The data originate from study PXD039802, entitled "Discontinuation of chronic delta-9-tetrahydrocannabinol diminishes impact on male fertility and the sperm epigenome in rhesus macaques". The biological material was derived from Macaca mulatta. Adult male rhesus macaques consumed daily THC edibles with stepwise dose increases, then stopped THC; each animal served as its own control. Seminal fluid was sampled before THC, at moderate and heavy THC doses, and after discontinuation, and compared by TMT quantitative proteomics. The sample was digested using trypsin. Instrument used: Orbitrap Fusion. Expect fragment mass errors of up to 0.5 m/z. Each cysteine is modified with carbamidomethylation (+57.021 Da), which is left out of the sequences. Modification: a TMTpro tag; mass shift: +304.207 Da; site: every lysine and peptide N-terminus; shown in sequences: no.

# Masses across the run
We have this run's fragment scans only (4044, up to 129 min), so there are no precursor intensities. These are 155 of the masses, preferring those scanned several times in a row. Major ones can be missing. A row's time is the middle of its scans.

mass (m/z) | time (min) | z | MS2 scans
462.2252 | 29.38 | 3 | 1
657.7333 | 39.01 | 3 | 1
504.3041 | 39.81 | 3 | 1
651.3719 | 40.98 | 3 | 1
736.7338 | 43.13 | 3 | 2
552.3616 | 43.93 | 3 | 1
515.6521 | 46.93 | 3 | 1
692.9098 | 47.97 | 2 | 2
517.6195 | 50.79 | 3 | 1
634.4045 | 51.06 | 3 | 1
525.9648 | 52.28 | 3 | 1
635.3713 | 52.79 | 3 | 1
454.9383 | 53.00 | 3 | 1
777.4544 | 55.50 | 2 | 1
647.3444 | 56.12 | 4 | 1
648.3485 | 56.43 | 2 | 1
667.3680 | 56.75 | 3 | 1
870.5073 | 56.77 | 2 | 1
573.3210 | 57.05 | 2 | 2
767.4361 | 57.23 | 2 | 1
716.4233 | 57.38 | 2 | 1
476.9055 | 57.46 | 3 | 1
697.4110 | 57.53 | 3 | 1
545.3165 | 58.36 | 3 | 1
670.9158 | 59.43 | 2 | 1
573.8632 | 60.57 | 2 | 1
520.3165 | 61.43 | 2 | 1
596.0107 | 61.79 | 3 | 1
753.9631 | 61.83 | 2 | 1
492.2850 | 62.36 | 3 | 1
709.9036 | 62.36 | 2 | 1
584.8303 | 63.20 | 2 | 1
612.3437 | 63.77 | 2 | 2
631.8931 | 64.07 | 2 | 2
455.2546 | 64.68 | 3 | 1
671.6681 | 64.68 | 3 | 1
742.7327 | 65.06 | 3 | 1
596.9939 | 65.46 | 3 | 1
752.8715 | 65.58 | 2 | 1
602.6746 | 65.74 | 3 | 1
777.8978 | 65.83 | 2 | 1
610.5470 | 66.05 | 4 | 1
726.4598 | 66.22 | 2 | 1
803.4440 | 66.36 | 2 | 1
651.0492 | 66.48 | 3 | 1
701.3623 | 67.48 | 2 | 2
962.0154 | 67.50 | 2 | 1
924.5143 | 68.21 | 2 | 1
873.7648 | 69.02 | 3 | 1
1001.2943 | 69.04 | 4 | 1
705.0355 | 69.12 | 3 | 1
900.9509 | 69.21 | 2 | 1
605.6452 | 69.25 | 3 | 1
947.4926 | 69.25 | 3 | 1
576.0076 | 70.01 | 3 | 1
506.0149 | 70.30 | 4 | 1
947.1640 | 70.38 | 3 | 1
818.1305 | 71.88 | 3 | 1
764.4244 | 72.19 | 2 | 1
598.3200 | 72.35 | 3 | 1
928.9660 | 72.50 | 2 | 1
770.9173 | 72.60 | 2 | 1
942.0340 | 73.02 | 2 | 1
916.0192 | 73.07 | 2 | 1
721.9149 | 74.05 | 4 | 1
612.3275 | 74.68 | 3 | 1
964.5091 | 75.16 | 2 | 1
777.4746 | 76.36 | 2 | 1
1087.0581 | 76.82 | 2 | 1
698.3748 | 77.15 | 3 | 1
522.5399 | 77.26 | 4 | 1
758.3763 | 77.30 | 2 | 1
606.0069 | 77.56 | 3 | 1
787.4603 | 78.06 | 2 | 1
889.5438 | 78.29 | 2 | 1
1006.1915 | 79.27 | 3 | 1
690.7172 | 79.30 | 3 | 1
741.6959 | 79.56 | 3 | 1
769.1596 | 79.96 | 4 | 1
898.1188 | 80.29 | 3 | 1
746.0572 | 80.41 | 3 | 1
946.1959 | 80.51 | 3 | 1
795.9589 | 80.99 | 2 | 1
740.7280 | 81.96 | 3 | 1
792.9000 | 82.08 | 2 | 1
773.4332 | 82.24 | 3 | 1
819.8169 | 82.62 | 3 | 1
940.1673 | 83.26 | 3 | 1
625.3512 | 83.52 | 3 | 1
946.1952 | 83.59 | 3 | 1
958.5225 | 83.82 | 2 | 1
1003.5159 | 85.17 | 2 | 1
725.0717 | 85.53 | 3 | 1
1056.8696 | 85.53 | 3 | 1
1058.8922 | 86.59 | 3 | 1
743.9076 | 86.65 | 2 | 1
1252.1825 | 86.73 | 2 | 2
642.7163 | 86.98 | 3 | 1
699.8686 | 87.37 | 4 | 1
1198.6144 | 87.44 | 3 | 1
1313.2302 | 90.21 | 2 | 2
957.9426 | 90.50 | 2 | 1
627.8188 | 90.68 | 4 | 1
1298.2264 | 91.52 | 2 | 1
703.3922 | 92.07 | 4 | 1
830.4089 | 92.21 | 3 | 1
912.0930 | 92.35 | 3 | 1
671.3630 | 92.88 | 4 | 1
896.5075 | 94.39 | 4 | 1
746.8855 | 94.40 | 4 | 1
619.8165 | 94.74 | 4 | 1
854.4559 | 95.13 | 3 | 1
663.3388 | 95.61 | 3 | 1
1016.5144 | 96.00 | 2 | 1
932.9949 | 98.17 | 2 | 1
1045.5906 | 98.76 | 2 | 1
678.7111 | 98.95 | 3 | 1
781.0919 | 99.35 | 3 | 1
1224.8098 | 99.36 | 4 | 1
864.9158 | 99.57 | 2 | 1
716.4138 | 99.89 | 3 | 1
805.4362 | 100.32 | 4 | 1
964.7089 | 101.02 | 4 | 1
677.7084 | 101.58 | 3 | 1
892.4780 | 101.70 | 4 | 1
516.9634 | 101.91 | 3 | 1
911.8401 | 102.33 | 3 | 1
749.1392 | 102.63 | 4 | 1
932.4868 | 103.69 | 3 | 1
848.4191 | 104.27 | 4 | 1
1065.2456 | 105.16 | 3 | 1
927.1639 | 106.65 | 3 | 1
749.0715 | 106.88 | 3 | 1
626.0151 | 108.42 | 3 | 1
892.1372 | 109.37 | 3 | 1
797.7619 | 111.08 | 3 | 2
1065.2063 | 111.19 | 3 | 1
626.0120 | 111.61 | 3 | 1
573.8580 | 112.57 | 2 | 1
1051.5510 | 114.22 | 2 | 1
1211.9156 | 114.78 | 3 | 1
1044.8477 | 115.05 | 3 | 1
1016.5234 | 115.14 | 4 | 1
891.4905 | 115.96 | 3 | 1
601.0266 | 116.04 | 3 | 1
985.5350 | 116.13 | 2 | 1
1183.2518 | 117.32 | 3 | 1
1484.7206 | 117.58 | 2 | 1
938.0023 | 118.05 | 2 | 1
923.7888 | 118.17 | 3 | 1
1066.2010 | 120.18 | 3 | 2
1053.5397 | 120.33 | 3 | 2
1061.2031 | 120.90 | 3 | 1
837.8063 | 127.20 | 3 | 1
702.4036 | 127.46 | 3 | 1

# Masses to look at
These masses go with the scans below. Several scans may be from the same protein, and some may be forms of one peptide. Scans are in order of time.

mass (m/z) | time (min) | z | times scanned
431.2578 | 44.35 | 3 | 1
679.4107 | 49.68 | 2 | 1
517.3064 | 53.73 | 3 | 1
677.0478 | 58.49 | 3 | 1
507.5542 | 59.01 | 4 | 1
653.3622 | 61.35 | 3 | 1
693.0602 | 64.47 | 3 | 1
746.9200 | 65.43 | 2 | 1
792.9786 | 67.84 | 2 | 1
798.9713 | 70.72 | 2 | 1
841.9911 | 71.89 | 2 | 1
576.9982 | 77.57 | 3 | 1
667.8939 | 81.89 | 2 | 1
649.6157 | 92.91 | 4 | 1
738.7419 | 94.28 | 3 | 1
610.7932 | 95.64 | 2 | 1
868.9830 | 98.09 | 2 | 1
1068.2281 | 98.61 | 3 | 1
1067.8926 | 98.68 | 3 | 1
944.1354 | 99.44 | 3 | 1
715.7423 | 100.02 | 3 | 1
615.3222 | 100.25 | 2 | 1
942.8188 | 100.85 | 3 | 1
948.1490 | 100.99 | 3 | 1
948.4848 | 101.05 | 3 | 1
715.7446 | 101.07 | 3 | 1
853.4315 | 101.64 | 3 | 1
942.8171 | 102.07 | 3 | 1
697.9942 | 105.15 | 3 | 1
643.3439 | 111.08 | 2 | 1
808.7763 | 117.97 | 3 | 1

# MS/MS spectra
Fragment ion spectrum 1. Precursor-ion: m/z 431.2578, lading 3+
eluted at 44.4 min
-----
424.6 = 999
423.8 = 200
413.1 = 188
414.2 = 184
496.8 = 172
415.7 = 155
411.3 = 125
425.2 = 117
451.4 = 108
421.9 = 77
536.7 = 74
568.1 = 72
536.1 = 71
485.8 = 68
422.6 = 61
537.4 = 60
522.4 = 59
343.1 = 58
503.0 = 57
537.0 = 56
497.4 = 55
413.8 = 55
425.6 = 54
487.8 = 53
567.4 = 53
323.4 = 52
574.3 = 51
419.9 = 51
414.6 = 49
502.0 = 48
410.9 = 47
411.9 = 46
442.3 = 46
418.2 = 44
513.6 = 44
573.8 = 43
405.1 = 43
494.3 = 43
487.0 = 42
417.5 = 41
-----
Peptide: no peptide assigned

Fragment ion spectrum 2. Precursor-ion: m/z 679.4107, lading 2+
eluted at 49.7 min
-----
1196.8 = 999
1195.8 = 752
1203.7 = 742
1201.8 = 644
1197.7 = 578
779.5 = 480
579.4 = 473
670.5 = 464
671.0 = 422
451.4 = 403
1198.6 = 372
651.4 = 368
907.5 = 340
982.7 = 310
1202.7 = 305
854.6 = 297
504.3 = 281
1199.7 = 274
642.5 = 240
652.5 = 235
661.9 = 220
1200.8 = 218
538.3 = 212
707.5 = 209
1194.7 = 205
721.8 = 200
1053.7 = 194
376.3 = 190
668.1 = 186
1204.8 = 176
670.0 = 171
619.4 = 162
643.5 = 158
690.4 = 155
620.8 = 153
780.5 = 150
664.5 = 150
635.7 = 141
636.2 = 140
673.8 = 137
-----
Peptide: AGAFQGAK
Confidence: very high, 99%
Peaks accounted for: 376.3 (b1) | 451.4 (y1) | 504.3 (b3) | 579.4 (y3) | 651.4 (b4) | 670.5 (p-H2O 2+) | 690.4 (y4-NH3) | 707.5 (y4) | 779.5 (b5) | 780.5 (b5 iso1) | 854.6 (y5) | 907.5 (b7) | 982.7 (y7)

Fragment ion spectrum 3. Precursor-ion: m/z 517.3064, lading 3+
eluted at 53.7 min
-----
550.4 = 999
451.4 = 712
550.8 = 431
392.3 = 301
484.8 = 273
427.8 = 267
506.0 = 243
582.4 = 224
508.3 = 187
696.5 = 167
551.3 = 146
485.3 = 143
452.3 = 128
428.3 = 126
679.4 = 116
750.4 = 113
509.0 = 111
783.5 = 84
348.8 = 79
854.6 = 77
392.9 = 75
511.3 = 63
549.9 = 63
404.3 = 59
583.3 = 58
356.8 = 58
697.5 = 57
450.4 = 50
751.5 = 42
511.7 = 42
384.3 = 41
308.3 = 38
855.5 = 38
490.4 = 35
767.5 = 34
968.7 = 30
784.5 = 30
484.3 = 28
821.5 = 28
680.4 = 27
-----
Peptide: VNPPAANMK
Confidence: very high, 99%
Peaks accounted for: 348.8 (y3 2+) | 356.8 (b4 2+) | 384.3 (y4 2+) | 392.3 (b5 2+) | 404.3 (b1) | 427.8 (b6 2+) | 451.4 (y1) | 452.3 (y1 iso1) | 484.8 (b7 2+) | 490.4 (a2) | 550.4 (b8 2+) | 582.4 (y2) | 583.3 (y2 iso1) | 679.4 (y3-NH3) | 680.4 (y3-NH3 iso1) | 696.5 (y3) | 697.5 (y3 iso1) | 750.4 (y4-NH3) | 751.5 (y4-NH3 iso1) | 767.5 (y4) | 783.5 (b5) | 784.5 (b5 iso1) | 821.5 (y5-NH3) | 854.6 (b6) | 855.5 (b6 iso1) | 968.7 (b7)

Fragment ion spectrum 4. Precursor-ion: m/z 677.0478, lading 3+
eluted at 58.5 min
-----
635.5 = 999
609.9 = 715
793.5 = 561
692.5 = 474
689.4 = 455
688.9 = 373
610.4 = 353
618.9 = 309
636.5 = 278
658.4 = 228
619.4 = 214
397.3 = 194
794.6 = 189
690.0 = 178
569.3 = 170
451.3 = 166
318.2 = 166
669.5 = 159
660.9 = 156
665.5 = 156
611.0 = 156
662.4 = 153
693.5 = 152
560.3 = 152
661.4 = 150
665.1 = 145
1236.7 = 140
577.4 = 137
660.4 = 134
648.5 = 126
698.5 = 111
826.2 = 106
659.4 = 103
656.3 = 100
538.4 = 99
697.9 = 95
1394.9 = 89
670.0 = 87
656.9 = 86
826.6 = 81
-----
Peptide: QGSVPYNSVTGPSK
Confidence: high, 90%
Peaks accounted for: 318.2 (y3 2+) | 397.3 (y5 2+) | 451.3 (y1) | 538.4 (y2) | 560.3 (b3-NH3 or b8-H2O 2+) | 569.3 (b8 2+) | 577.4 (b3) | 609.9 (b9-H2O 2+) | 618.9 (b9 2+) | 635.5 (y3) | 636.5 (y3 iso1) | 648.5 (a4) | 658.4 (b4-H2O) | 659.4 (b4-H2O iso1) | 660.4 (b10-H2O 2+) | 669.5 (b10 2+) | 688.9 (b11-H2O 2+) | 692.5 (y4) | 693.5 (y4 iso1) | 697.9 (b11 2+) | 793.5 (y5) | 794.6 (y5 iso1) | 1236.7 (b9) | 1394.9 (b11)

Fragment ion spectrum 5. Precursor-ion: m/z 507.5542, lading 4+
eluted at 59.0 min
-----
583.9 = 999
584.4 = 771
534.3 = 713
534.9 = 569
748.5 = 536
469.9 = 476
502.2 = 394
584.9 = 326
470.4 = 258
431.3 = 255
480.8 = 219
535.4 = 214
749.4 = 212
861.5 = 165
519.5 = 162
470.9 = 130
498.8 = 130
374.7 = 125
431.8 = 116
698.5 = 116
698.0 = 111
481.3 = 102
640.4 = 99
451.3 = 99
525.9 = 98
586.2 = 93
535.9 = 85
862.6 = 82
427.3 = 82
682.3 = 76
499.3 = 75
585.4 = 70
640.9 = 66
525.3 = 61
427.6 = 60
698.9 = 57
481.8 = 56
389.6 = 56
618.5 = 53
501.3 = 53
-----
Peptide: TINDLVEPPKHR
Confidence: very high, 99%
Peaks accounted for: 427.6 (y8 3+) | 469.9 (y5 2+) | 480.8 (b6 2+) | 501.3 (b2-H2O) | 519.5 (b2) | 525.3 (y6-H2O 2+) | 534.3 (y6 2+) | 583.9 (y7 2+) | 640.4 (y8 2+) | 698.0 (y9 2+) | 748.5 (b4) | 749.4 (b4 iso1) | 861.5 (b5) | 862.6 (b5 iso1)

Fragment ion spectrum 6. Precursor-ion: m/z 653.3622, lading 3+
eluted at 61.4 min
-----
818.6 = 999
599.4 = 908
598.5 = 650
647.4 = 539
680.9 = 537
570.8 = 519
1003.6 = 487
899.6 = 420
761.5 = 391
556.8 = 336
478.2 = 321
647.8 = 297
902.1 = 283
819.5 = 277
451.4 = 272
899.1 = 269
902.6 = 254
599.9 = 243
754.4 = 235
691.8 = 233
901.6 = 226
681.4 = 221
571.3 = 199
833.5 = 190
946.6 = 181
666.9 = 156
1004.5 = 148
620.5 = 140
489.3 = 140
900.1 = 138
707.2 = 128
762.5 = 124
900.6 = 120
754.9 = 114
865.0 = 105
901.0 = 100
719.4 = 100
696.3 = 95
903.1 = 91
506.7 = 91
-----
Peptide: PTSENLGHGYFK
Confidence: very high, 99%
Peaks accounted for: 451.4 (y1) | 478.2 (y5 2+) | 506.7 (y6 2+) | 570.8 (b8 2+) | 598.5 (y2) | 599.4 (b9 2+) | 620.5 (y8 2+) | 647.4 (p-H2O 3+) | 680.9 (b10 2+) | 719.4 (b4) | 754.4 (b11 2+) | 761.5 (y3) | 762.5 (y3 iso1) | 818.6 (y4) | 819.5 (y4 iso1) | 833.5 (b5) | 946.6 (b6) | 1003.6 (b7) | 1004.5 (b7 iso1)

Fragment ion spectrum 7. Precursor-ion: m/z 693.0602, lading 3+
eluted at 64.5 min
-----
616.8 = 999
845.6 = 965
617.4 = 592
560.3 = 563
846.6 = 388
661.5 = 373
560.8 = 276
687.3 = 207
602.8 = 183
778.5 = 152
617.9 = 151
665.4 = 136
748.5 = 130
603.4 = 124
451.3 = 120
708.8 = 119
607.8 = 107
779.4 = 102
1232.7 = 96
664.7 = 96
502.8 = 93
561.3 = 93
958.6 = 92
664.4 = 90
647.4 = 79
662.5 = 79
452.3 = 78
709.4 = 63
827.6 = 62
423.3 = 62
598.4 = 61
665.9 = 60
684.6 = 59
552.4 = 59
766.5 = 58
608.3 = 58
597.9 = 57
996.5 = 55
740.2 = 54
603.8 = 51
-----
Peptide: CTVTHTDLPSPLK
Confidence: very high, 99%
Peaks accounted for: 423.3 (y5 2+) | 451.3 (y1) | 502.8 (b6 2+) | 560.3 (b7 2+) | 607.8 (b8-H2O 2+) | 616.8 (b8 2+) | 661.5 (y3) | 662.5 (y3 iso1) | 665.4 (b3 or b9 2+) | 687.3 (p-H2O 3+) | 708.8 (b10 2+) | 748.5 (y4) | 766.5 (b4) | 827.6 (y5-H2O) | 845.6 (y5) | 846.6 (y5 iso1) | 958.6 (y6) | 1232.7 (b8)

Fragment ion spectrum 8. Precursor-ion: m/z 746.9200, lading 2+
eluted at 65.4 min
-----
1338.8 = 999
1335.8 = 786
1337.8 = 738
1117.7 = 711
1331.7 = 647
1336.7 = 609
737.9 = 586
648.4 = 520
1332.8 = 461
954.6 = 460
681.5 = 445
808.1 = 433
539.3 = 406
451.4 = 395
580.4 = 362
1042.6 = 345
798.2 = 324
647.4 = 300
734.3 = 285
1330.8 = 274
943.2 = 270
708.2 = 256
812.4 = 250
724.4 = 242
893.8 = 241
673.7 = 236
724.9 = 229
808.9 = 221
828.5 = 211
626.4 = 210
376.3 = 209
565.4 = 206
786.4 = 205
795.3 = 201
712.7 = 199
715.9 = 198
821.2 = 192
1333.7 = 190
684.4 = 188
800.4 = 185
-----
Peptide: AYSWTEK
Confidence: very high, 99%
Peaks accounted for: 376.3 (b1) | 451.4 (y1) | 539.3 (b2) | 580.4 (y2) | 626.4 (b3) | 681.5 (y3) | 737.9 (p-H2O 2+) | 812.4 (b4) | 954.6 (y5) | 1042.6 (b6) | 1117.7 (y6)

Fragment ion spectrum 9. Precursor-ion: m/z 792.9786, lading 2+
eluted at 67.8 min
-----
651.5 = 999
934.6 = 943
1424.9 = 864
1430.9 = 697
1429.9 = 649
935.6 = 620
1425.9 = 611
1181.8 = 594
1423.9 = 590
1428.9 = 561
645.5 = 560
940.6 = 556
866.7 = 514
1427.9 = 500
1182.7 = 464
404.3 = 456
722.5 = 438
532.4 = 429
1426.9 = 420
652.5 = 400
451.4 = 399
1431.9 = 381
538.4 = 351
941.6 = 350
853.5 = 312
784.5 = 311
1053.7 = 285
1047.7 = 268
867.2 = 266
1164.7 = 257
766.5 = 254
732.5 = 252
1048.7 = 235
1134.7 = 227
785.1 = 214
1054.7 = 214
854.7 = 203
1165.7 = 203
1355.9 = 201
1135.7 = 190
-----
Peptide: VQLSSDLSK
Confidence: very high, 99%
Peaks accounted for: 404.3 (b1) | 451.4 (y1) | 532.4 (b2) | 538.4 (y2) | 645.5 (b3) | 651.5 (y3) | 652.5 (y3 iso1) | 732.5 (b4) | 766.5 (y4) | 853.5 (y5) | 854.7 (y5 iso1) | 934.6 (b6) | 935.6 (b6 iso1) | 940.6 (y6) | 941.6 (y6 iso1) | 1047.7 (b7) | 1053.7 (y7) | 1054.7 (y7 iso1) | 1134.7 (b8) | 1135.7 (b8 iso1) | 1164.7 (y8-NH3) | 1165.7 (y8-NH3 iso1) | 1181.8 (y8) | 1182.7 (y8 iso1)

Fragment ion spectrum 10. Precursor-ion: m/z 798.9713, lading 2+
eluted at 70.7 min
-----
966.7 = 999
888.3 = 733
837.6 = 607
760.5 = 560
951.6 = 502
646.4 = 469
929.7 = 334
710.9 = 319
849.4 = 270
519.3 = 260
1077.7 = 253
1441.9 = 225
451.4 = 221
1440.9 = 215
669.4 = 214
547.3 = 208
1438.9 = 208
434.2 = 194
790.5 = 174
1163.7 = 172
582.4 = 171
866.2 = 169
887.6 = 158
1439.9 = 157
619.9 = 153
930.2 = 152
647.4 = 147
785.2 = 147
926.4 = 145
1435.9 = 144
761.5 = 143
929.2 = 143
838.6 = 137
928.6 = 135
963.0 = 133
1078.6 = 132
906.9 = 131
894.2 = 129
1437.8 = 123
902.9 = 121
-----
Peptide: ELVNPASMK
Confidence: very high, 99%
Peaks accounted for: 434.2 (b1) | 451.4 (y1) | 519.3 (a2) | 547.3 (b2) | 582.4 (y2) | 646.4 (b3) | 647.4 (b3 iso1) | 669.4 (y3) | 760.5 (b4) | 761.5 (b4 iso1) | 837.6 (y5) | 838.6 (y5 iso1) | 928.6 (b6) | 951.6 (y6) | 1163.7 (y8)

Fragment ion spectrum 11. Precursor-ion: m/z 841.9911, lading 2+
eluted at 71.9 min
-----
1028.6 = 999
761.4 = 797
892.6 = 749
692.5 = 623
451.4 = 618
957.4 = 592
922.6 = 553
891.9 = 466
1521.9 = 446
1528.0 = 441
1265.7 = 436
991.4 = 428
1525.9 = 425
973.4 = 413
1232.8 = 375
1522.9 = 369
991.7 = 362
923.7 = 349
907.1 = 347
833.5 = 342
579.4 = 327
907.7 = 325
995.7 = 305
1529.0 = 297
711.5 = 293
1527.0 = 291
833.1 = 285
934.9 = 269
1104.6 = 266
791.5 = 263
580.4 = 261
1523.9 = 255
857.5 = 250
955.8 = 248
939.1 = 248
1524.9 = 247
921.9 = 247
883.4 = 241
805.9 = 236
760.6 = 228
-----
Peptide: INNDMVLQK
Confidence: very high, 99%
Peaks accounted for: 451.4 (y1) | 579.4 (y2) | 692.5 (y3) | 761.4 (b4) | 791.5 (y4) | 833.1 (p-H2O 2+) | 892.6 (b5) | 922.6 (y5) | 923.7 (y5 iso1) | 1104.6 (b7) | 1232.8 (b8) | 1265.7 (y8)

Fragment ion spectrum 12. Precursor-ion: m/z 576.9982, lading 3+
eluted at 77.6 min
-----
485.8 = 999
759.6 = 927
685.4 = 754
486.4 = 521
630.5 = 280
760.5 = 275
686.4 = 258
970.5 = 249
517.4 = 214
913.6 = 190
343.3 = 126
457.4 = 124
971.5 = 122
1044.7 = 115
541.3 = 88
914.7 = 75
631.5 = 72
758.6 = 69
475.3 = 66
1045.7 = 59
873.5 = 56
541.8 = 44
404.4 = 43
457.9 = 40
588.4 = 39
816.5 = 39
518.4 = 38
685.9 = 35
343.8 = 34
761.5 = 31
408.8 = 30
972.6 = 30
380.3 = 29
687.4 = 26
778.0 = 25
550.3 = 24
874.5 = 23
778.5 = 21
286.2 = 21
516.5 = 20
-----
Peptide: VIIEPGMPLYHR
Confidence: very high, 99%
Peaks accounted for: 343.3 (y5 2+) | 404.4 (b1) | 408.8 (y6 2+) | 457.4 (b6 2+ or y3-H2O) | 475.3 (y3) | 485.8 (y8 2+) | 517.4 (b2) | 518.4 (b2 iso1) | 541.3 (y9-H2O 2+) | 550.3 (y9 2+) | 588.4 (y4) | 630.5 (b3) | 631.5 (b3 iso1) | 685.4 (y5) | 759.6 (b4) | 760.5 (b4 iso1) | 778.0 (b11 2+) | 816.5 (y6) | 873.5 (y7) | 874.5 (y7 iso1) | 913.6 (b6) | 914.7 (b6 iso1) | 970.5 (y8) | 971.5 (y8 iso1) | 1044.7 (b7) | 1045.7 (b7 iso1)

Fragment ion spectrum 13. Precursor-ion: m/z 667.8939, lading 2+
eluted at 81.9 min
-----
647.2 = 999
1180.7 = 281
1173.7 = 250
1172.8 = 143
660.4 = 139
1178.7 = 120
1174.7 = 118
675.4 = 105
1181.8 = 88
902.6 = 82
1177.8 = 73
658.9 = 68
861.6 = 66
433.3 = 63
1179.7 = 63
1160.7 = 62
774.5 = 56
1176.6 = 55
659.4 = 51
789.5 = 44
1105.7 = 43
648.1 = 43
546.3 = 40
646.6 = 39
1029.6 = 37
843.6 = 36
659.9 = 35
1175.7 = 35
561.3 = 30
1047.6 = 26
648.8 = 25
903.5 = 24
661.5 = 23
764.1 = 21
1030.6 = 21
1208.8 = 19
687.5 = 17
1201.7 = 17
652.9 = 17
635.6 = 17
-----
Peptide: QIEVSWLR
Confidence: very high, 99%
Peaks accounted for: 433.3 (b1) | 546.3 (b2) | 561.3 (y4) | 658.9 (p-H2O 2+) | 660.4 (y5) | 661.5 (y5 iso1) | 675.4 (b3) | 774.5 (b4) | 789.5 (y6) | 843.6 (b5-H2O) | 861.6 (b5) | 902.6 (y7) | 903.5 (y7 iso1) | 1029.6 (b6-H2O) | 1047.6 (b6) | 1160.7 (b7)

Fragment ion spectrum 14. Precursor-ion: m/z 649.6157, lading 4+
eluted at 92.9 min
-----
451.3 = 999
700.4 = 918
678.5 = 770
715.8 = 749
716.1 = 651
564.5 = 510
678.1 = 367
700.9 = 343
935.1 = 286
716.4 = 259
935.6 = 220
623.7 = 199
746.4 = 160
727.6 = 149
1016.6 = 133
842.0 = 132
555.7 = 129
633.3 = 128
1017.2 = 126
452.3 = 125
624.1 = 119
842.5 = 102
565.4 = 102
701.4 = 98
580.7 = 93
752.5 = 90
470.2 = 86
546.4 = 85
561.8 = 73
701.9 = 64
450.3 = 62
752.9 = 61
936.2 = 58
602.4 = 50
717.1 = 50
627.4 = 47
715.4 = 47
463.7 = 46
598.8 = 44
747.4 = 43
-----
Peptide: EFLHAAETPVPSVGEYLK
Confidence: high, 90%
Peaks accounted for: 451.3 (y1) | 452.3 (y1 iso1) | 546.4 (y2-H2O) | 564.5 (y2) | 565.4 (y2 iso1) | 602.4 (b8 2+) | 700.4 (b10 2+) | 727.6 (y3) | 842.0 (b13 2+) | 935.1 (b15 2+) | 1016.6 (b16 2+)

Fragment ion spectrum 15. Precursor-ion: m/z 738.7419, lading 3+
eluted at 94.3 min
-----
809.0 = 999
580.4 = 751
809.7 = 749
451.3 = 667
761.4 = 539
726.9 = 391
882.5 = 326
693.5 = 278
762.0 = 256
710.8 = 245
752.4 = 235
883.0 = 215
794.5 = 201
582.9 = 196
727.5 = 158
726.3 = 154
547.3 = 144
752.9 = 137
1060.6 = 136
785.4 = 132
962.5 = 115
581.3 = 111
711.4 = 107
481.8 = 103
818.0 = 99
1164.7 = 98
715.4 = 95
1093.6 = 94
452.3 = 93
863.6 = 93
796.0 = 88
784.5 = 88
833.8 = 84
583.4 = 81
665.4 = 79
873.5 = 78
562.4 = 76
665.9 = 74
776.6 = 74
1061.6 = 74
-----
Peptide: AGGPFEVMAQQTLEK
Confidence: very high, 99%
Peaks accounted for: 451.3 (y1) | 452.3 (y1 iso1) | 481.8 (b7 2+) | 547.3 (b8 2+) | 562.4 (y2-H2O) | 580.4 (y2) | 581.3 (y2 iso1) | 582.9 (b9 2+) | 693.5 (y3) | 710.8 (b11 2+) | 752.4 (b12-H2O 2+) | 761.4 (b12 2+) | 776.6 (y4-H2O) | 794.5 (y4) | 809.0 (b13-H2O 2+) | 818.0 (b13 2+) | 873.5 (b14-H2O 2+) | 882.5 (b14 2+) | 962.5 (b7) | 1093.6 (b8) | 1164.7 (b9)

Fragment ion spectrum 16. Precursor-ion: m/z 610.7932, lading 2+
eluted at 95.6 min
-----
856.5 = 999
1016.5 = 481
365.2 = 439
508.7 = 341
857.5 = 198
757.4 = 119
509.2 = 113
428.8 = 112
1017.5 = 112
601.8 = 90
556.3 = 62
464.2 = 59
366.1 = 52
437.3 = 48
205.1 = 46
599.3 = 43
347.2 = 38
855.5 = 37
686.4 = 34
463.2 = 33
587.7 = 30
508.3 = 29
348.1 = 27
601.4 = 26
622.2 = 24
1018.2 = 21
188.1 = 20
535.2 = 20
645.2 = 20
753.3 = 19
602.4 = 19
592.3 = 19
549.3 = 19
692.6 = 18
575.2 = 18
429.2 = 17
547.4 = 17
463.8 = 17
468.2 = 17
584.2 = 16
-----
Peptide: YMSAVCW
Confidence: very high, 99%
Peaks accounted for: 205.1 (y1) | 347.2 (y2-H2O) | 365.2 (y2) | 366.1 (y2 iso1) | 464.2 (y3) | 599.3 (b2) | 601.8 (p-H2O 2+) | 622.2 (y5) | 686.4 (b3) | 757.4 (b4) | 856.5 (b5) | 857.5 (b5 iso1) | 1016.5 (b6) | 1017.5 (b6 iso1)

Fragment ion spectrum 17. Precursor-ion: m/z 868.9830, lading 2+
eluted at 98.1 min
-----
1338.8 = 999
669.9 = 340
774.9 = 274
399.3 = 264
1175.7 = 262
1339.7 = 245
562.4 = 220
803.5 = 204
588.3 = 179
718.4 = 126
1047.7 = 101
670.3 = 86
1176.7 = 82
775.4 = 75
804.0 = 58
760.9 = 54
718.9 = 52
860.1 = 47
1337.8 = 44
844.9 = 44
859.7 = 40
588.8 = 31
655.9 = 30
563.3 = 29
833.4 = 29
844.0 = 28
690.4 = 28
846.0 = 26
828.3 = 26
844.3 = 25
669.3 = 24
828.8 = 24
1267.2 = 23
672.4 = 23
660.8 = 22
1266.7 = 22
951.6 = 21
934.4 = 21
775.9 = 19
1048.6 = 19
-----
Peptide: HLYDTLQYPIGL
Confidence: very high, 99%
Peaks accounted for: 399.3 (y4) | 562.4 (y5) | 563.3 (y5 iso1) | 588.3 (b7 2+) | 669.9 (b8 2+) | 672.4 (y6-H2O) | 718.4 (b3) | 774.9 (b10 2+) | 803.5 (y7) | 833.4 (b4) | 860.1 (p-H2O 2+) | 934.4 (b5) | 1047.7 (b6) | 1048.6 (b6 iso1) | 1175.7 (b7) | 1176.7 (b7 iso1) | 1338.8 (b8) | 1339.7 (b8 iso1)

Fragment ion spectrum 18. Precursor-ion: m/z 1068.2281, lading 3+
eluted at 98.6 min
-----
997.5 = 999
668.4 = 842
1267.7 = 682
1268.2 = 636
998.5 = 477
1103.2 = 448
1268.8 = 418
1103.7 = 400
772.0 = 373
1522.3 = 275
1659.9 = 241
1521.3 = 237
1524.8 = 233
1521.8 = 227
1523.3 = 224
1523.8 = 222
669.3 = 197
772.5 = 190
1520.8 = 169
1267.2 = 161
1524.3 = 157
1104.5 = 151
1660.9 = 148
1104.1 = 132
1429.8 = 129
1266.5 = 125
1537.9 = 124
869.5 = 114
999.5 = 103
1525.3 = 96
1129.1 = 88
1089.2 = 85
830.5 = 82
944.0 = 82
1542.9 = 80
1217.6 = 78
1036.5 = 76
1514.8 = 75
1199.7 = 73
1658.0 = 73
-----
Peptide: TFDPTTSYVVEDLKPNTEYAFR picked at isotope +1
Confidence: high, 85%
Next best: something unlisted - very low, 15%
Peaks accounted for: 668.4 (b3) | 669.3 (b3 iso1) | 772.0 (y10 2+) | 830.5 (b12 2+) | 944.0 (y13 2+) | 997.5 (y8) | 998.5 (y8 iso1) | 1036.5 (b7-H2O) | 1103.2 (b14 2+) | 1217.6 (b8) | 1267.7 (y19 2+) | 1429.8 (y9) | 1524.8 (y10-H2O) | 1542.9 (y10) | 1658.0 (y11) | 1659.9 (b12) | 1660.9 (b12 iso1)

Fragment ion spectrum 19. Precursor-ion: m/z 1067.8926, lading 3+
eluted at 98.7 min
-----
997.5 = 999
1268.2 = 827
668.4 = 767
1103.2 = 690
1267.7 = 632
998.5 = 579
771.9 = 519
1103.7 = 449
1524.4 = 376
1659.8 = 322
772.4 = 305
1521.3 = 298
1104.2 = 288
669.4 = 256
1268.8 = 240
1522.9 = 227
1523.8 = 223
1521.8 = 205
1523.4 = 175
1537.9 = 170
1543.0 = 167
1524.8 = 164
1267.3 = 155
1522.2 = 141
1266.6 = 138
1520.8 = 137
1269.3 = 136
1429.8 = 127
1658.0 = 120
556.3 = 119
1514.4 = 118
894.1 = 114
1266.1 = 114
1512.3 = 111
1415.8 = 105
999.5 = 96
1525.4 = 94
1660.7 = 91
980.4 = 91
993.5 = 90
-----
Peptide: TFDPTTSYVVEDLKPNTEYAFR
Confidence: high, 90%
Peaks accounted for: 556.3 (y4) | 668.4 (b3) | 669.4 (b3 iso1) | 771.9 (y10 2+) | 894.1 (y12 2+) | 980.4 (y8-NH3) | 997.5 (y8) | 998.5 (y8 iso1) | 1103.2 (b14 2+) | 1267.7 (y19 2+) | 1415.8 (b10) | 1429.8 (y9) | 1514.4 (b21 2+) | 1543.0 (y10) | 1658.0 (y11) | 1659.8 (b12) | 1660.7 (b12 iso1)

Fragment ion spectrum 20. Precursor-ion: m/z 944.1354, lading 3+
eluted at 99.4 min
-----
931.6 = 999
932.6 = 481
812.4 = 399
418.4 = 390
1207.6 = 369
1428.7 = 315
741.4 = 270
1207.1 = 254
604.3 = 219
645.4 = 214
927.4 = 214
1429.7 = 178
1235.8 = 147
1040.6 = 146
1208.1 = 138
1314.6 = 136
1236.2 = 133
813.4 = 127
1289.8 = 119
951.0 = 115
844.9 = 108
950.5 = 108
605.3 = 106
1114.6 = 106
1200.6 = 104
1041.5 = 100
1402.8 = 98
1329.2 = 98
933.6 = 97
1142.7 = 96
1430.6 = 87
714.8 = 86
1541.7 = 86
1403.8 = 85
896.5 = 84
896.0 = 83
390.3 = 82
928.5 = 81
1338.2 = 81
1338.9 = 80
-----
Peptide: IPSITDPNFINNCLDAHNEWR
Confidence: very high, 99%
Peaks accounted for: 390.3 (a1) | 418.4 (b1) | 604.3 (y4) | 605.3 (y4 iso1) | 645.4 (b9 2+) | 714.8 (y11 2+) | 741.4 (y5) | 812.4 (y6) | 813.4 (y6 iso1) | 844.9 (y13 2+) | 896.0 (b13 2+) | 927.4 (y7) | 928.5 (y7 iso1) | 931.6 (b6) | 932.6 (b6 iso1) | 950.5 (y15 2+) | 1040.6 (y8) | 1041.5 (y8 iso1) | 1142.7 (b8) | 1200.6 (y9) | 1207.1 (y20 2+) | 1235.8 (b19 2+) | 1289.8 (b9) | 1314.6 (y10) | 1402.8 (b10) | 1403.8 (b10 iso1) | 1428.7 (y11) | 1429.7 (y11 iso1) | 1541.7 (y12)

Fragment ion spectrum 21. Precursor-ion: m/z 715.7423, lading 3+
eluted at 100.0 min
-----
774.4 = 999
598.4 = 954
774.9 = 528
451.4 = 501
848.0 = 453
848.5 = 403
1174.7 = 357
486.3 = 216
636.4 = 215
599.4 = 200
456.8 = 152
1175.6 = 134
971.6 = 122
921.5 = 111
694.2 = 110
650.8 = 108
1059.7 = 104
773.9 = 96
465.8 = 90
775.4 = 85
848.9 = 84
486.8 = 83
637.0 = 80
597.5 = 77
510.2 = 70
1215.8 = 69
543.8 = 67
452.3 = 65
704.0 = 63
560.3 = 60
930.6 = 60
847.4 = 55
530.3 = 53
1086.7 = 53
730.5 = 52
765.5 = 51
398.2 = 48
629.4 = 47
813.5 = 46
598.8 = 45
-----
Peptide: NPLTTVEDPYLFK
Confidence: very high, 99%
Peaks accounted for: 451.4 (y1) | 452.3 (y1 iso1) | 456.8 (b6-H2O 2+) | 465.8 (b6 2+) | 486.3 (y5 2+) | 530.3 (b7 2+) | 543.8 (y6 2+) | 598.4 (y2) | 629.4 (b3) | 636.4 (b9 2+) | 730.5 (b4) | 765.5 (b11-H2O 2+) | 774.4 (b11 2+) | 813.5 (b5-H2O) | 848.0 (b12 2+) | 930.6 (b6) | 971.6 (y5) | 1059.7 (b7) | 1086.7 (y6) | 1174.7 (b8) | 1175.6 (b8 iso1) | 1215.8 (y7)

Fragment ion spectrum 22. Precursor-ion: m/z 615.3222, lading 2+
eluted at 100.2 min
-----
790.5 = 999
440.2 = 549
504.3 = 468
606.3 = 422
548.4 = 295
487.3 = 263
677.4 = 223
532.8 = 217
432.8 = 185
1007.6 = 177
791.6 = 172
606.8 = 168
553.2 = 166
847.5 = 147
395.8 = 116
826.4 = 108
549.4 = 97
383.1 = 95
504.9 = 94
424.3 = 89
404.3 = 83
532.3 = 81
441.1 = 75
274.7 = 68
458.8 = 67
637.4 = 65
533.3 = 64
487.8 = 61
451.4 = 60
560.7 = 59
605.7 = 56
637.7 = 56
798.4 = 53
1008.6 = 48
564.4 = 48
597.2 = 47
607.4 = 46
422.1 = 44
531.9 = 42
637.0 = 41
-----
Peptide: VCLIGCGF
Confidence: high, 95%
Peaks accounted for: 383.1 (y3) | 404.3 (b1) | 422.1 (y4-H2O) | 440.2 (y4) | 441.1 (y4 iso1) | 553.2 (y5) | 564.4 (b2) | 606.3 (p-H2O 2+) | 677.4 (b3) | 790.5 (b4) | 791.6 (b4 iso1) | 826.4 (y7) | 847.5 (b5) | 1007.6 (b6) | 1008.6 (b6 iso1)

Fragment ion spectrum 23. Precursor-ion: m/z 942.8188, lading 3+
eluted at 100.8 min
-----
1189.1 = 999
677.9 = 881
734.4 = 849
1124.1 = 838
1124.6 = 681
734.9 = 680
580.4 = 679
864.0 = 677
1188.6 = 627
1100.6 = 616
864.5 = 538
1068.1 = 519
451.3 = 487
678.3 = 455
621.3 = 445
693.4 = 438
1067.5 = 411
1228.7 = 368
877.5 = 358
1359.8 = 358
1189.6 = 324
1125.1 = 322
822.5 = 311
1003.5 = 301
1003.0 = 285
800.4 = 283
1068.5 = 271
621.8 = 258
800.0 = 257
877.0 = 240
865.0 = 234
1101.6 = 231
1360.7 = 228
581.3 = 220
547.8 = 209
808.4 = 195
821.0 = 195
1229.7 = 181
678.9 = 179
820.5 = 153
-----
Peptide: CVTEHYFLLMQYDELEK
Confidence: very high, 99%
Peaks accounted for: 451.3 (y1) | 547.8 (b6 2+) | 580.4 (y2) | 581.3 (y2 iso1) | 621.3 (b7 2+) | 677.9 (b8 2+) | 693.4 (y3) | 734.4 (b9 2+) | 800.0 (b10 2+) | 822.5 (y4) | 864.0 (b11 2+) | 1003.0 (b13 2+) | 1067.5 (b14 2+) | 1100.6 (y6) | 1101.6 (y6 iso1) | 1124.1 (b15 2+) | 1188.6 (b16 2+) | 1228.7 (y7) | 1229.7 (y7 iso1) | 1359.8 (y8) | 1360.7 (y8 iso1)

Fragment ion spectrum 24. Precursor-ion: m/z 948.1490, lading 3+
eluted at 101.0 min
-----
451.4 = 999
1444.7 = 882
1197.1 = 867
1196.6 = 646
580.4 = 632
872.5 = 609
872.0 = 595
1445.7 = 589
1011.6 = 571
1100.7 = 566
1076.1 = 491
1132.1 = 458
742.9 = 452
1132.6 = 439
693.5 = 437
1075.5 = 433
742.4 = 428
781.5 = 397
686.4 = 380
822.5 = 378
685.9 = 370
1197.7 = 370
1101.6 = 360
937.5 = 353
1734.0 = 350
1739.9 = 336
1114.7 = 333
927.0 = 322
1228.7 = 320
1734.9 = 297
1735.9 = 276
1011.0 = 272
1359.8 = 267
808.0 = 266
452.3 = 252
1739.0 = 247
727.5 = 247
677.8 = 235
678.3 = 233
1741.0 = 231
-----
Relative to scan 23, the neutral mass is about 15.99 Da heavier. Shared peaks include that scan's b8 2+, y1, y2, y3, y4, y6 and y7. Moved by the same mass, divided by the ion's charge: scan 23's b10 2+ to 808.0, b11 2+ to 872.0, b13 2+ to 1011.0, b14 2+ to 1075.5, b15 2+ to 1132.1.
Peptide: CVTEHYFLLM[Oxidation]QYDELEK
Confidence: moderate, 75%
Next best: CVTEH[Oxidation]YFLLMQYDELEK - very low, 25%
The peaks do not settle the modification site.
Peaks accounted for (first sequence): 451.4 (y1) | 452.3 (y1 iso1) | 580.4 (y2) | 677.8 (b8 2+) | 693.5 (y3) | 808.0 (b10 2+) | 822.5 (y4) | 872.0 (b11 2+) | 937.5 (y5) | 1011.0 (b13 2+) | 1075.5 (b14 2+) | 1100.7 (y6) | 1101.6 (y6 iso1) | 1132.1 (b15 2+) | 1196.6 (b16 2+) | 1228.7 (y7)

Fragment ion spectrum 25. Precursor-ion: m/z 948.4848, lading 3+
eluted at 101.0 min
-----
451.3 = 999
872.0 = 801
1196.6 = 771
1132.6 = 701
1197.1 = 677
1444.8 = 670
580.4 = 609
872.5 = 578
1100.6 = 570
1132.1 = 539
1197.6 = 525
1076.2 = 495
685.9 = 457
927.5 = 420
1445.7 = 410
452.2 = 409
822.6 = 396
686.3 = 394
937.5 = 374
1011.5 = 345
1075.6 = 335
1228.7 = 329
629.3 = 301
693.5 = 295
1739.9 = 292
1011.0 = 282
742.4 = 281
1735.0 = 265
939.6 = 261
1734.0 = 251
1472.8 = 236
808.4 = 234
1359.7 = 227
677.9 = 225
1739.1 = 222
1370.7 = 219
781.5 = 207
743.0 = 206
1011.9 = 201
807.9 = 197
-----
Peptide: CVTEH[Oxidation]YFLLMQYDELEK picked at isotope +1
Confidence: very high, 98%
Peaks accounted for: 451.3 (y1) | 452.2 (y1 iso1) | 580.4 (y2) | 629.3 (b7 2+) | 685.9 (b8 2+) | 693.5 (y3) | 742.4 (b9 2+) | 808.4 (b10 2+) | 822.6 (y4) | 872.0 (b11 2+) | 937.5 (y5) | 939.6 (y12-H2O 2+) | 1011.0 (b13 2+) | 1075.6 (b14 2+) | 1100.6 (y6) | 1132.1 (b15 2+) | 1196.6 (b16 2+) | 1228.7 (y7) | 1359.7 (y8) | 1370.7 (b8) | 1472.8 (y9)

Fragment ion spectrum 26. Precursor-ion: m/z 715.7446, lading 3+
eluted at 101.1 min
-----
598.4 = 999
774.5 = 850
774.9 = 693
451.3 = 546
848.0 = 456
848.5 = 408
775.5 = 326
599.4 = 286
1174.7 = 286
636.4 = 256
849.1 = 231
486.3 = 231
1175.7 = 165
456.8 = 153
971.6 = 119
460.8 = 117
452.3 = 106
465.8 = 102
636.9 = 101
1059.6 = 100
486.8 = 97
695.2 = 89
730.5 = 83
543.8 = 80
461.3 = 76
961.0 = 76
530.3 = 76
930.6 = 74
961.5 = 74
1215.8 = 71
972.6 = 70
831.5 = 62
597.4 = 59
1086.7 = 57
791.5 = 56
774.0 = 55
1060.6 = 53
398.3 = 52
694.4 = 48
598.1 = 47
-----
The same precursor as scan 21. Recurring here: scan 21's b12 2+, y1, y2, y5, y5 2+, y6, y6 2+ and y7.
Peptide: NPLTTVEDPYLFK
Confidence: very high, 99%
Peaks accounted for: 451.3 (y1) | 452.3 (y1 iso1) | 456.8 (b6-H2O 2+) | 465.8 (b6 2+) | 486.3 (y5 2+) | 530.3 (b7 2+) | 543.8 (y6 2+) | 598.4 (y2) | 599.4 (y2 iso1) | 636.4 (b9 2+) | 694.4 (y3-NH3) | 730.5 (b4) | 774.5 (b11 2+) | 831.5 (b5) | 848.0 (b12 2+) | 930.6 (b6) | 971.6 (y5) | 972.6 (y5 iso1) | 1059.6 (b7) | 1060.6 (b7 iso1) | 1086.7 (y6) | 1174.7 (b8) | 1175.7 (b8 iso1) | 1215.8 (y7)

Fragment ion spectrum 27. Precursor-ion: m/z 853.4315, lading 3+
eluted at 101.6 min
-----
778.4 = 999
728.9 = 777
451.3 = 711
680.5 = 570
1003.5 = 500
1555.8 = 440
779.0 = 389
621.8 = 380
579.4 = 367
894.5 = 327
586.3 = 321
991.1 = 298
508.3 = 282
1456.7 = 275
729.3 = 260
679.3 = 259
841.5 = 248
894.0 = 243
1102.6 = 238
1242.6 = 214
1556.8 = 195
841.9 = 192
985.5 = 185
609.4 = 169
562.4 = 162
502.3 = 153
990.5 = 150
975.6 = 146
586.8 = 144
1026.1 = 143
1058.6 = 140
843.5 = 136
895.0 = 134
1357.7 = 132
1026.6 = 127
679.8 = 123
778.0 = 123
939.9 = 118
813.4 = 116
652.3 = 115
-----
Peptide: TMDYQDLADVVCYTQK
Confidence: very high, 99%
Peaks accounted for: 451.3 (y1) | 502.3 (y5 2+) | 562.4 (y2-NH3) | 579.4 (y2) | 586.3 (b7 2+) | 621.8 (b8 2+) | 652.3 (b3) | 679.3 (b9 2+) | 680.5 (y3) | 728.9 (b10 2+) | 778.4 (b11 2+) | 843.5 (y4) | 939.9 (b13 2+) | 985.5 (y5-H2O) | 990.5 (b14 2+) | 1003.5 (y5) | 1058.6 (b6) | 1102.6 (y6) | 1242.6 (b8) | 1357.7 (b9) | 1456.7 (b10) | 1555.8 (b11) | 1556.8 (b11 iso1)

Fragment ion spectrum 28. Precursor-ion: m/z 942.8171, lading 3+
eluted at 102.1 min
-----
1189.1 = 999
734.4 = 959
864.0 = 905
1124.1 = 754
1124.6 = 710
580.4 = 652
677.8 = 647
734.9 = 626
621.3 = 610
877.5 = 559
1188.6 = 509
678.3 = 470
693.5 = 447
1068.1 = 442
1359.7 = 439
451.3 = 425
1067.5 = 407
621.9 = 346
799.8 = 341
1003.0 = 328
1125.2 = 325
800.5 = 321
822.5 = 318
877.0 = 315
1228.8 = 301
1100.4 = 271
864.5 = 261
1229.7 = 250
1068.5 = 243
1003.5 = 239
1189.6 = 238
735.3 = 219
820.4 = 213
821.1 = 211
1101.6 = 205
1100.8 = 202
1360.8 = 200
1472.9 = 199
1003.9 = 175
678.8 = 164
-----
Same precursor as scan 23. The peaks in common include scan 23's b16 2+, y1, y2, y3, y4, y6, y7 and y8.
Peptide: CVTEHYFLLMQYDELEK
Confidence: very high, 99%
Peaks accounted for: 451.3 (y1) | 580.4 (y2) | 621.3 (b7 2+) | 677.8 (b8 2+) | 693.5 (y3) | 734.4 (b9 2+) | 799.8 (b10 2+) | 822.5 (y4) | 864.0 (b11 2+) | 1003.0 (b13 2+) | 1067.5 (b14 2+) | 1100.4 (y6) | 1124.1 (b15 2+) | 1189.1 (b16 2+) | 1228.8 (y7) | 1229.7 (y7 iso1) | 1359.7 (y8) | 1360.8 (y8 iso1) | 1472.9 (y9)

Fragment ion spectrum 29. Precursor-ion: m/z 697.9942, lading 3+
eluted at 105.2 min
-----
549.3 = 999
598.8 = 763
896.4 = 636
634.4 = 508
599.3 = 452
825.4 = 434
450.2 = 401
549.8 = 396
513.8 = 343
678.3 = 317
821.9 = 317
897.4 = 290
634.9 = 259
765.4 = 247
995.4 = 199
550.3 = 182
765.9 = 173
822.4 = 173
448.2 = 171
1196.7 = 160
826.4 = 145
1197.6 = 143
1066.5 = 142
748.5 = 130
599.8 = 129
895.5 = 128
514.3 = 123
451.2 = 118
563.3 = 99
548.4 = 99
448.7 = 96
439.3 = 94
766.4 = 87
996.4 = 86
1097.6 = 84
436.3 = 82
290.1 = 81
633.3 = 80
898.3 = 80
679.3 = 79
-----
Peptide: MPNTFMAVAM[Oxidation]DLCDR
Confidence: very high, 99%
Peaks accounted for: 290.1 (y2) | 436.3 (b1) | 448.7 (y7 2+) | 450.2 (y3) | 451.2 (y3 iso1) | 513.8 (b6 2+) | 549.3 (b7 2+) | 563.3 (y4) | 598.8 (b8 2+) | 634.4 (b9 2+) | 678.3 (y5) | 679.3 (y5 iso1) | 748.5 (b4) | 765.4 (b11 2+) | 821.9 (b12 2+) | 825.4 (y6) | 826.4 (y6 iso1) | 895.5 (b5) | 896.4 (y7) | 897.4 (y7 iso1) | 995.4 (y8) | 996.4 (y8 iso1) | 1066.5 (y9) | 1097.6 (b7) | 1196.7 (b8)

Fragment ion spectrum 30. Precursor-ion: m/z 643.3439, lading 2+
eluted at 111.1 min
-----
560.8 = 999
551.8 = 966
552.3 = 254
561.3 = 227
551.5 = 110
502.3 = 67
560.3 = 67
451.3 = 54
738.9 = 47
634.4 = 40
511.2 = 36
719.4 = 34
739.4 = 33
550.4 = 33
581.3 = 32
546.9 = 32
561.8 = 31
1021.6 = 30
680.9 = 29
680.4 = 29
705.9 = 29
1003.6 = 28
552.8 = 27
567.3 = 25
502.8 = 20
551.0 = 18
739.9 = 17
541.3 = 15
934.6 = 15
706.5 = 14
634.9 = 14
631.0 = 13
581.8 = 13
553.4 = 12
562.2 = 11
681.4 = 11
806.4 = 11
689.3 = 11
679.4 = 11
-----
Peptide: DWLSQSVF
Confidence: high, 90%
Peaks accounted for: 567.3 (y5) | 634.4 (p-H2O 2+) | 680.4 (y6) | 719.4 (b3) | 1003.6 (b6-H2O) | 1021.6 (b6)

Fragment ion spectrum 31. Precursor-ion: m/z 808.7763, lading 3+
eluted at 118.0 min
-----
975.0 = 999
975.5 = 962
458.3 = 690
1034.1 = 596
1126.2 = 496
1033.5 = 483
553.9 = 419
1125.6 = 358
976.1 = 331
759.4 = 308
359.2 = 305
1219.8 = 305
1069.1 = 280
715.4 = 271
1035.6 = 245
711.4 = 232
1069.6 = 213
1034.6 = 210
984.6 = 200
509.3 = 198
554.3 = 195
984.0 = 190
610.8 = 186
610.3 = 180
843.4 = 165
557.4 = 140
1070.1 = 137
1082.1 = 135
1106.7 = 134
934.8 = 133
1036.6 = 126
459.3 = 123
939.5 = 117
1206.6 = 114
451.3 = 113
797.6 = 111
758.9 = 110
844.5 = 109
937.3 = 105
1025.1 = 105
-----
Peptide: STQSLTLAIDSCQGTVVALR
Confidence: high, 90%
Peaks accounted for: 359.2 (y3) | 458.3 (y4) | 459.3 (y4 iso1) | 553.9 (b8 2+) | 557.4 (y5) | 711.4 (b11 2+) | 715.4 (y7) | 843.4 (y8) | 844.5 (y8 iso1) | 934.8 (b15 2+) | 975.0 (b16-H2O 2+) | 984.0 (b16 2+) | 1033.5 (b17 2+) | 1035.6 (b7) | 1036.6 (b7 iso1) | 1069.1 (b18 2+) | 1106.7 (b8) | 1125.6 (b19 2+) | 1219.8 (b9)

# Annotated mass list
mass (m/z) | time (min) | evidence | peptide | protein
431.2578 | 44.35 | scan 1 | not assigned | -
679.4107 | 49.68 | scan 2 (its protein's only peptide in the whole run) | AGAFQGAK | CHAD (rests on one peptide)
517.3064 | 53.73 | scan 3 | VNPPAANMK | GLIPR1L1
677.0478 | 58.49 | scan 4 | QGSVPYNSVTGPSK | Sialate O-acetylesterase (G7NCV8)
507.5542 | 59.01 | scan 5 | TINDLVEPPKHR | RNASE9
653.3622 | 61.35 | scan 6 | PTSENLGHGYFK | Sialate O-acetylesterase (G7NCV8)
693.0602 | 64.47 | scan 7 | CTVTHTDLPSPLK | Ig-like domain-containing protein (G7MWV9)
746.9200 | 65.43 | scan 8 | AYSWTEK | a variant or close relative of LRRC37A/B like protein 1 C-terminal domain-containing protein (A0A5F8A484)
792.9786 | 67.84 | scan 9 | VQLSSDLSK | Sialate O-acetylesterase (G7NCV8)
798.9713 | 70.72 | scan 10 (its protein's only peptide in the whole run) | ELVNPASMK | MBTPS1 (rests on one peptide)
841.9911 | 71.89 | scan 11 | INNDMVLQK | Sialate O-acetylesterase (G7NCV8)
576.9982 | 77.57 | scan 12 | VIIEPGMPLYHR | RNASE9
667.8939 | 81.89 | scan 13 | QIEVSWLR | Ig-like domain-containing protein (G7MWV9)
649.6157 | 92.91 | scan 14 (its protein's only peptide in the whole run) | EFLHAAETPVPSVGEYLK | PAOX (rests on one peptide)
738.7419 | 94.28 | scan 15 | AGGPFEVMAQQTLEK | Sialate O-acetylesterase (G7NCV8)
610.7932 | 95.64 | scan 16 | YMSAVCW | Sialate O-acetylesterase (G7NCV8)
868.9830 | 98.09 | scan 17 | HLYDTLQYPIGL | Sialate O-acetylesterase (G7NCV8)
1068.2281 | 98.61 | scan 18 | TFDPTTSYVVEDLKPNTEYAFR picked at isotope +1 | PTPRS
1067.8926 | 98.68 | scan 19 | TFDPTTSYVVEDLKPNTEYAFR | PTPRS
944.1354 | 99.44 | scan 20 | IPSITDPNFINNCLDAHNEWR | GLIPR1L1
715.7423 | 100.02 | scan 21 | NPLTTVEDPYLFK | LRRC37A/B like protein 1 C-terminal domain-containing protein (A0A5F8A484)
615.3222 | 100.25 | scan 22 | VCLIGCGF | Alcohol dehydrogenase 1B (class I), beta polypeptide (F6Y3V7)
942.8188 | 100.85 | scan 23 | CVTEHYFLLMQYDELEK | RNASE9
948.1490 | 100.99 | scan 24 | CVTEHYFLLM[Oxidation]QYDELEK (site uncertain) | RNASE9
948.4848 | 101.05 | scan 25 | CVTEH[Oxidation]YFLLMQYDELEK picked at isotope +1 | RNASE9
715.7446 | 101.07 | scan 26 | NPLTTVEDPYLFK | LRRC37A/B like protein 1 C-terminal domain-containing protein (A0A5F8A484)
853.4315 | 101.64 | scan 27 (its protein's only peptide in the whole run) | TMDYQDLADVVCYTQK | CFI (rests on one peptide)
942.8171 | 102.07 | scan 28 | CVTEHYFLLMQYDELEK | RNASE9
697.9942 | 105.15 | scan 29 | MPNTFMAVAM[Oxidation]DLCDR | Sialate O-acetylesterase (G7NCV8)
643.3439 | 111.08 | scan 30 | DWLSQSVF | Ig-like domain-containing protein (G7MWV9)
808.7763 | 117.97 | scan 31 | STQSLTLAIDSCQGTVVALR | Sialate O-acetylesterase (G7NCV8)

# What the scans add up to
- Scans 3 and 20: 2 peptides of GLIPR1 like 1 (GLIPR1L1, F7BL97). These scans cover residues 23-43 and 46-54 of its 240 residues.
- Scans 4, 6, 9, 11, 15, 16, 17, 29 and 31: 9 peptides of Sialate O-acetylesterase (EGK_07044, G7NCV8). These scans cover residues 84-92, 143-157, 231-249, 254-265, 292-305, 373-381, 407-421 and 512-531 of its 575 residues.
- Scans 5, 12, 23, 24, 25 and 28: 3 peptides of Inactive ribonuclease-like protein 9 (RNASE9, Q7YRH3). These scans cover residues 68-79, 97-113 and 180-191 of its 204 residues.
- Scans 7, 13 and 30: 3 peptides of Ig-like domain-containing protein (EGK_18625, G7MWV9). These scans cover residues 290-297, 335-342 and 450-462 of its 600 residues.
- Scans 8, 21 and 26: 2 peptides of LRRC37A/B like protein 1 C-terminal domain-containing protein (LOC716147, A0A5F8A484) or of its close relatives.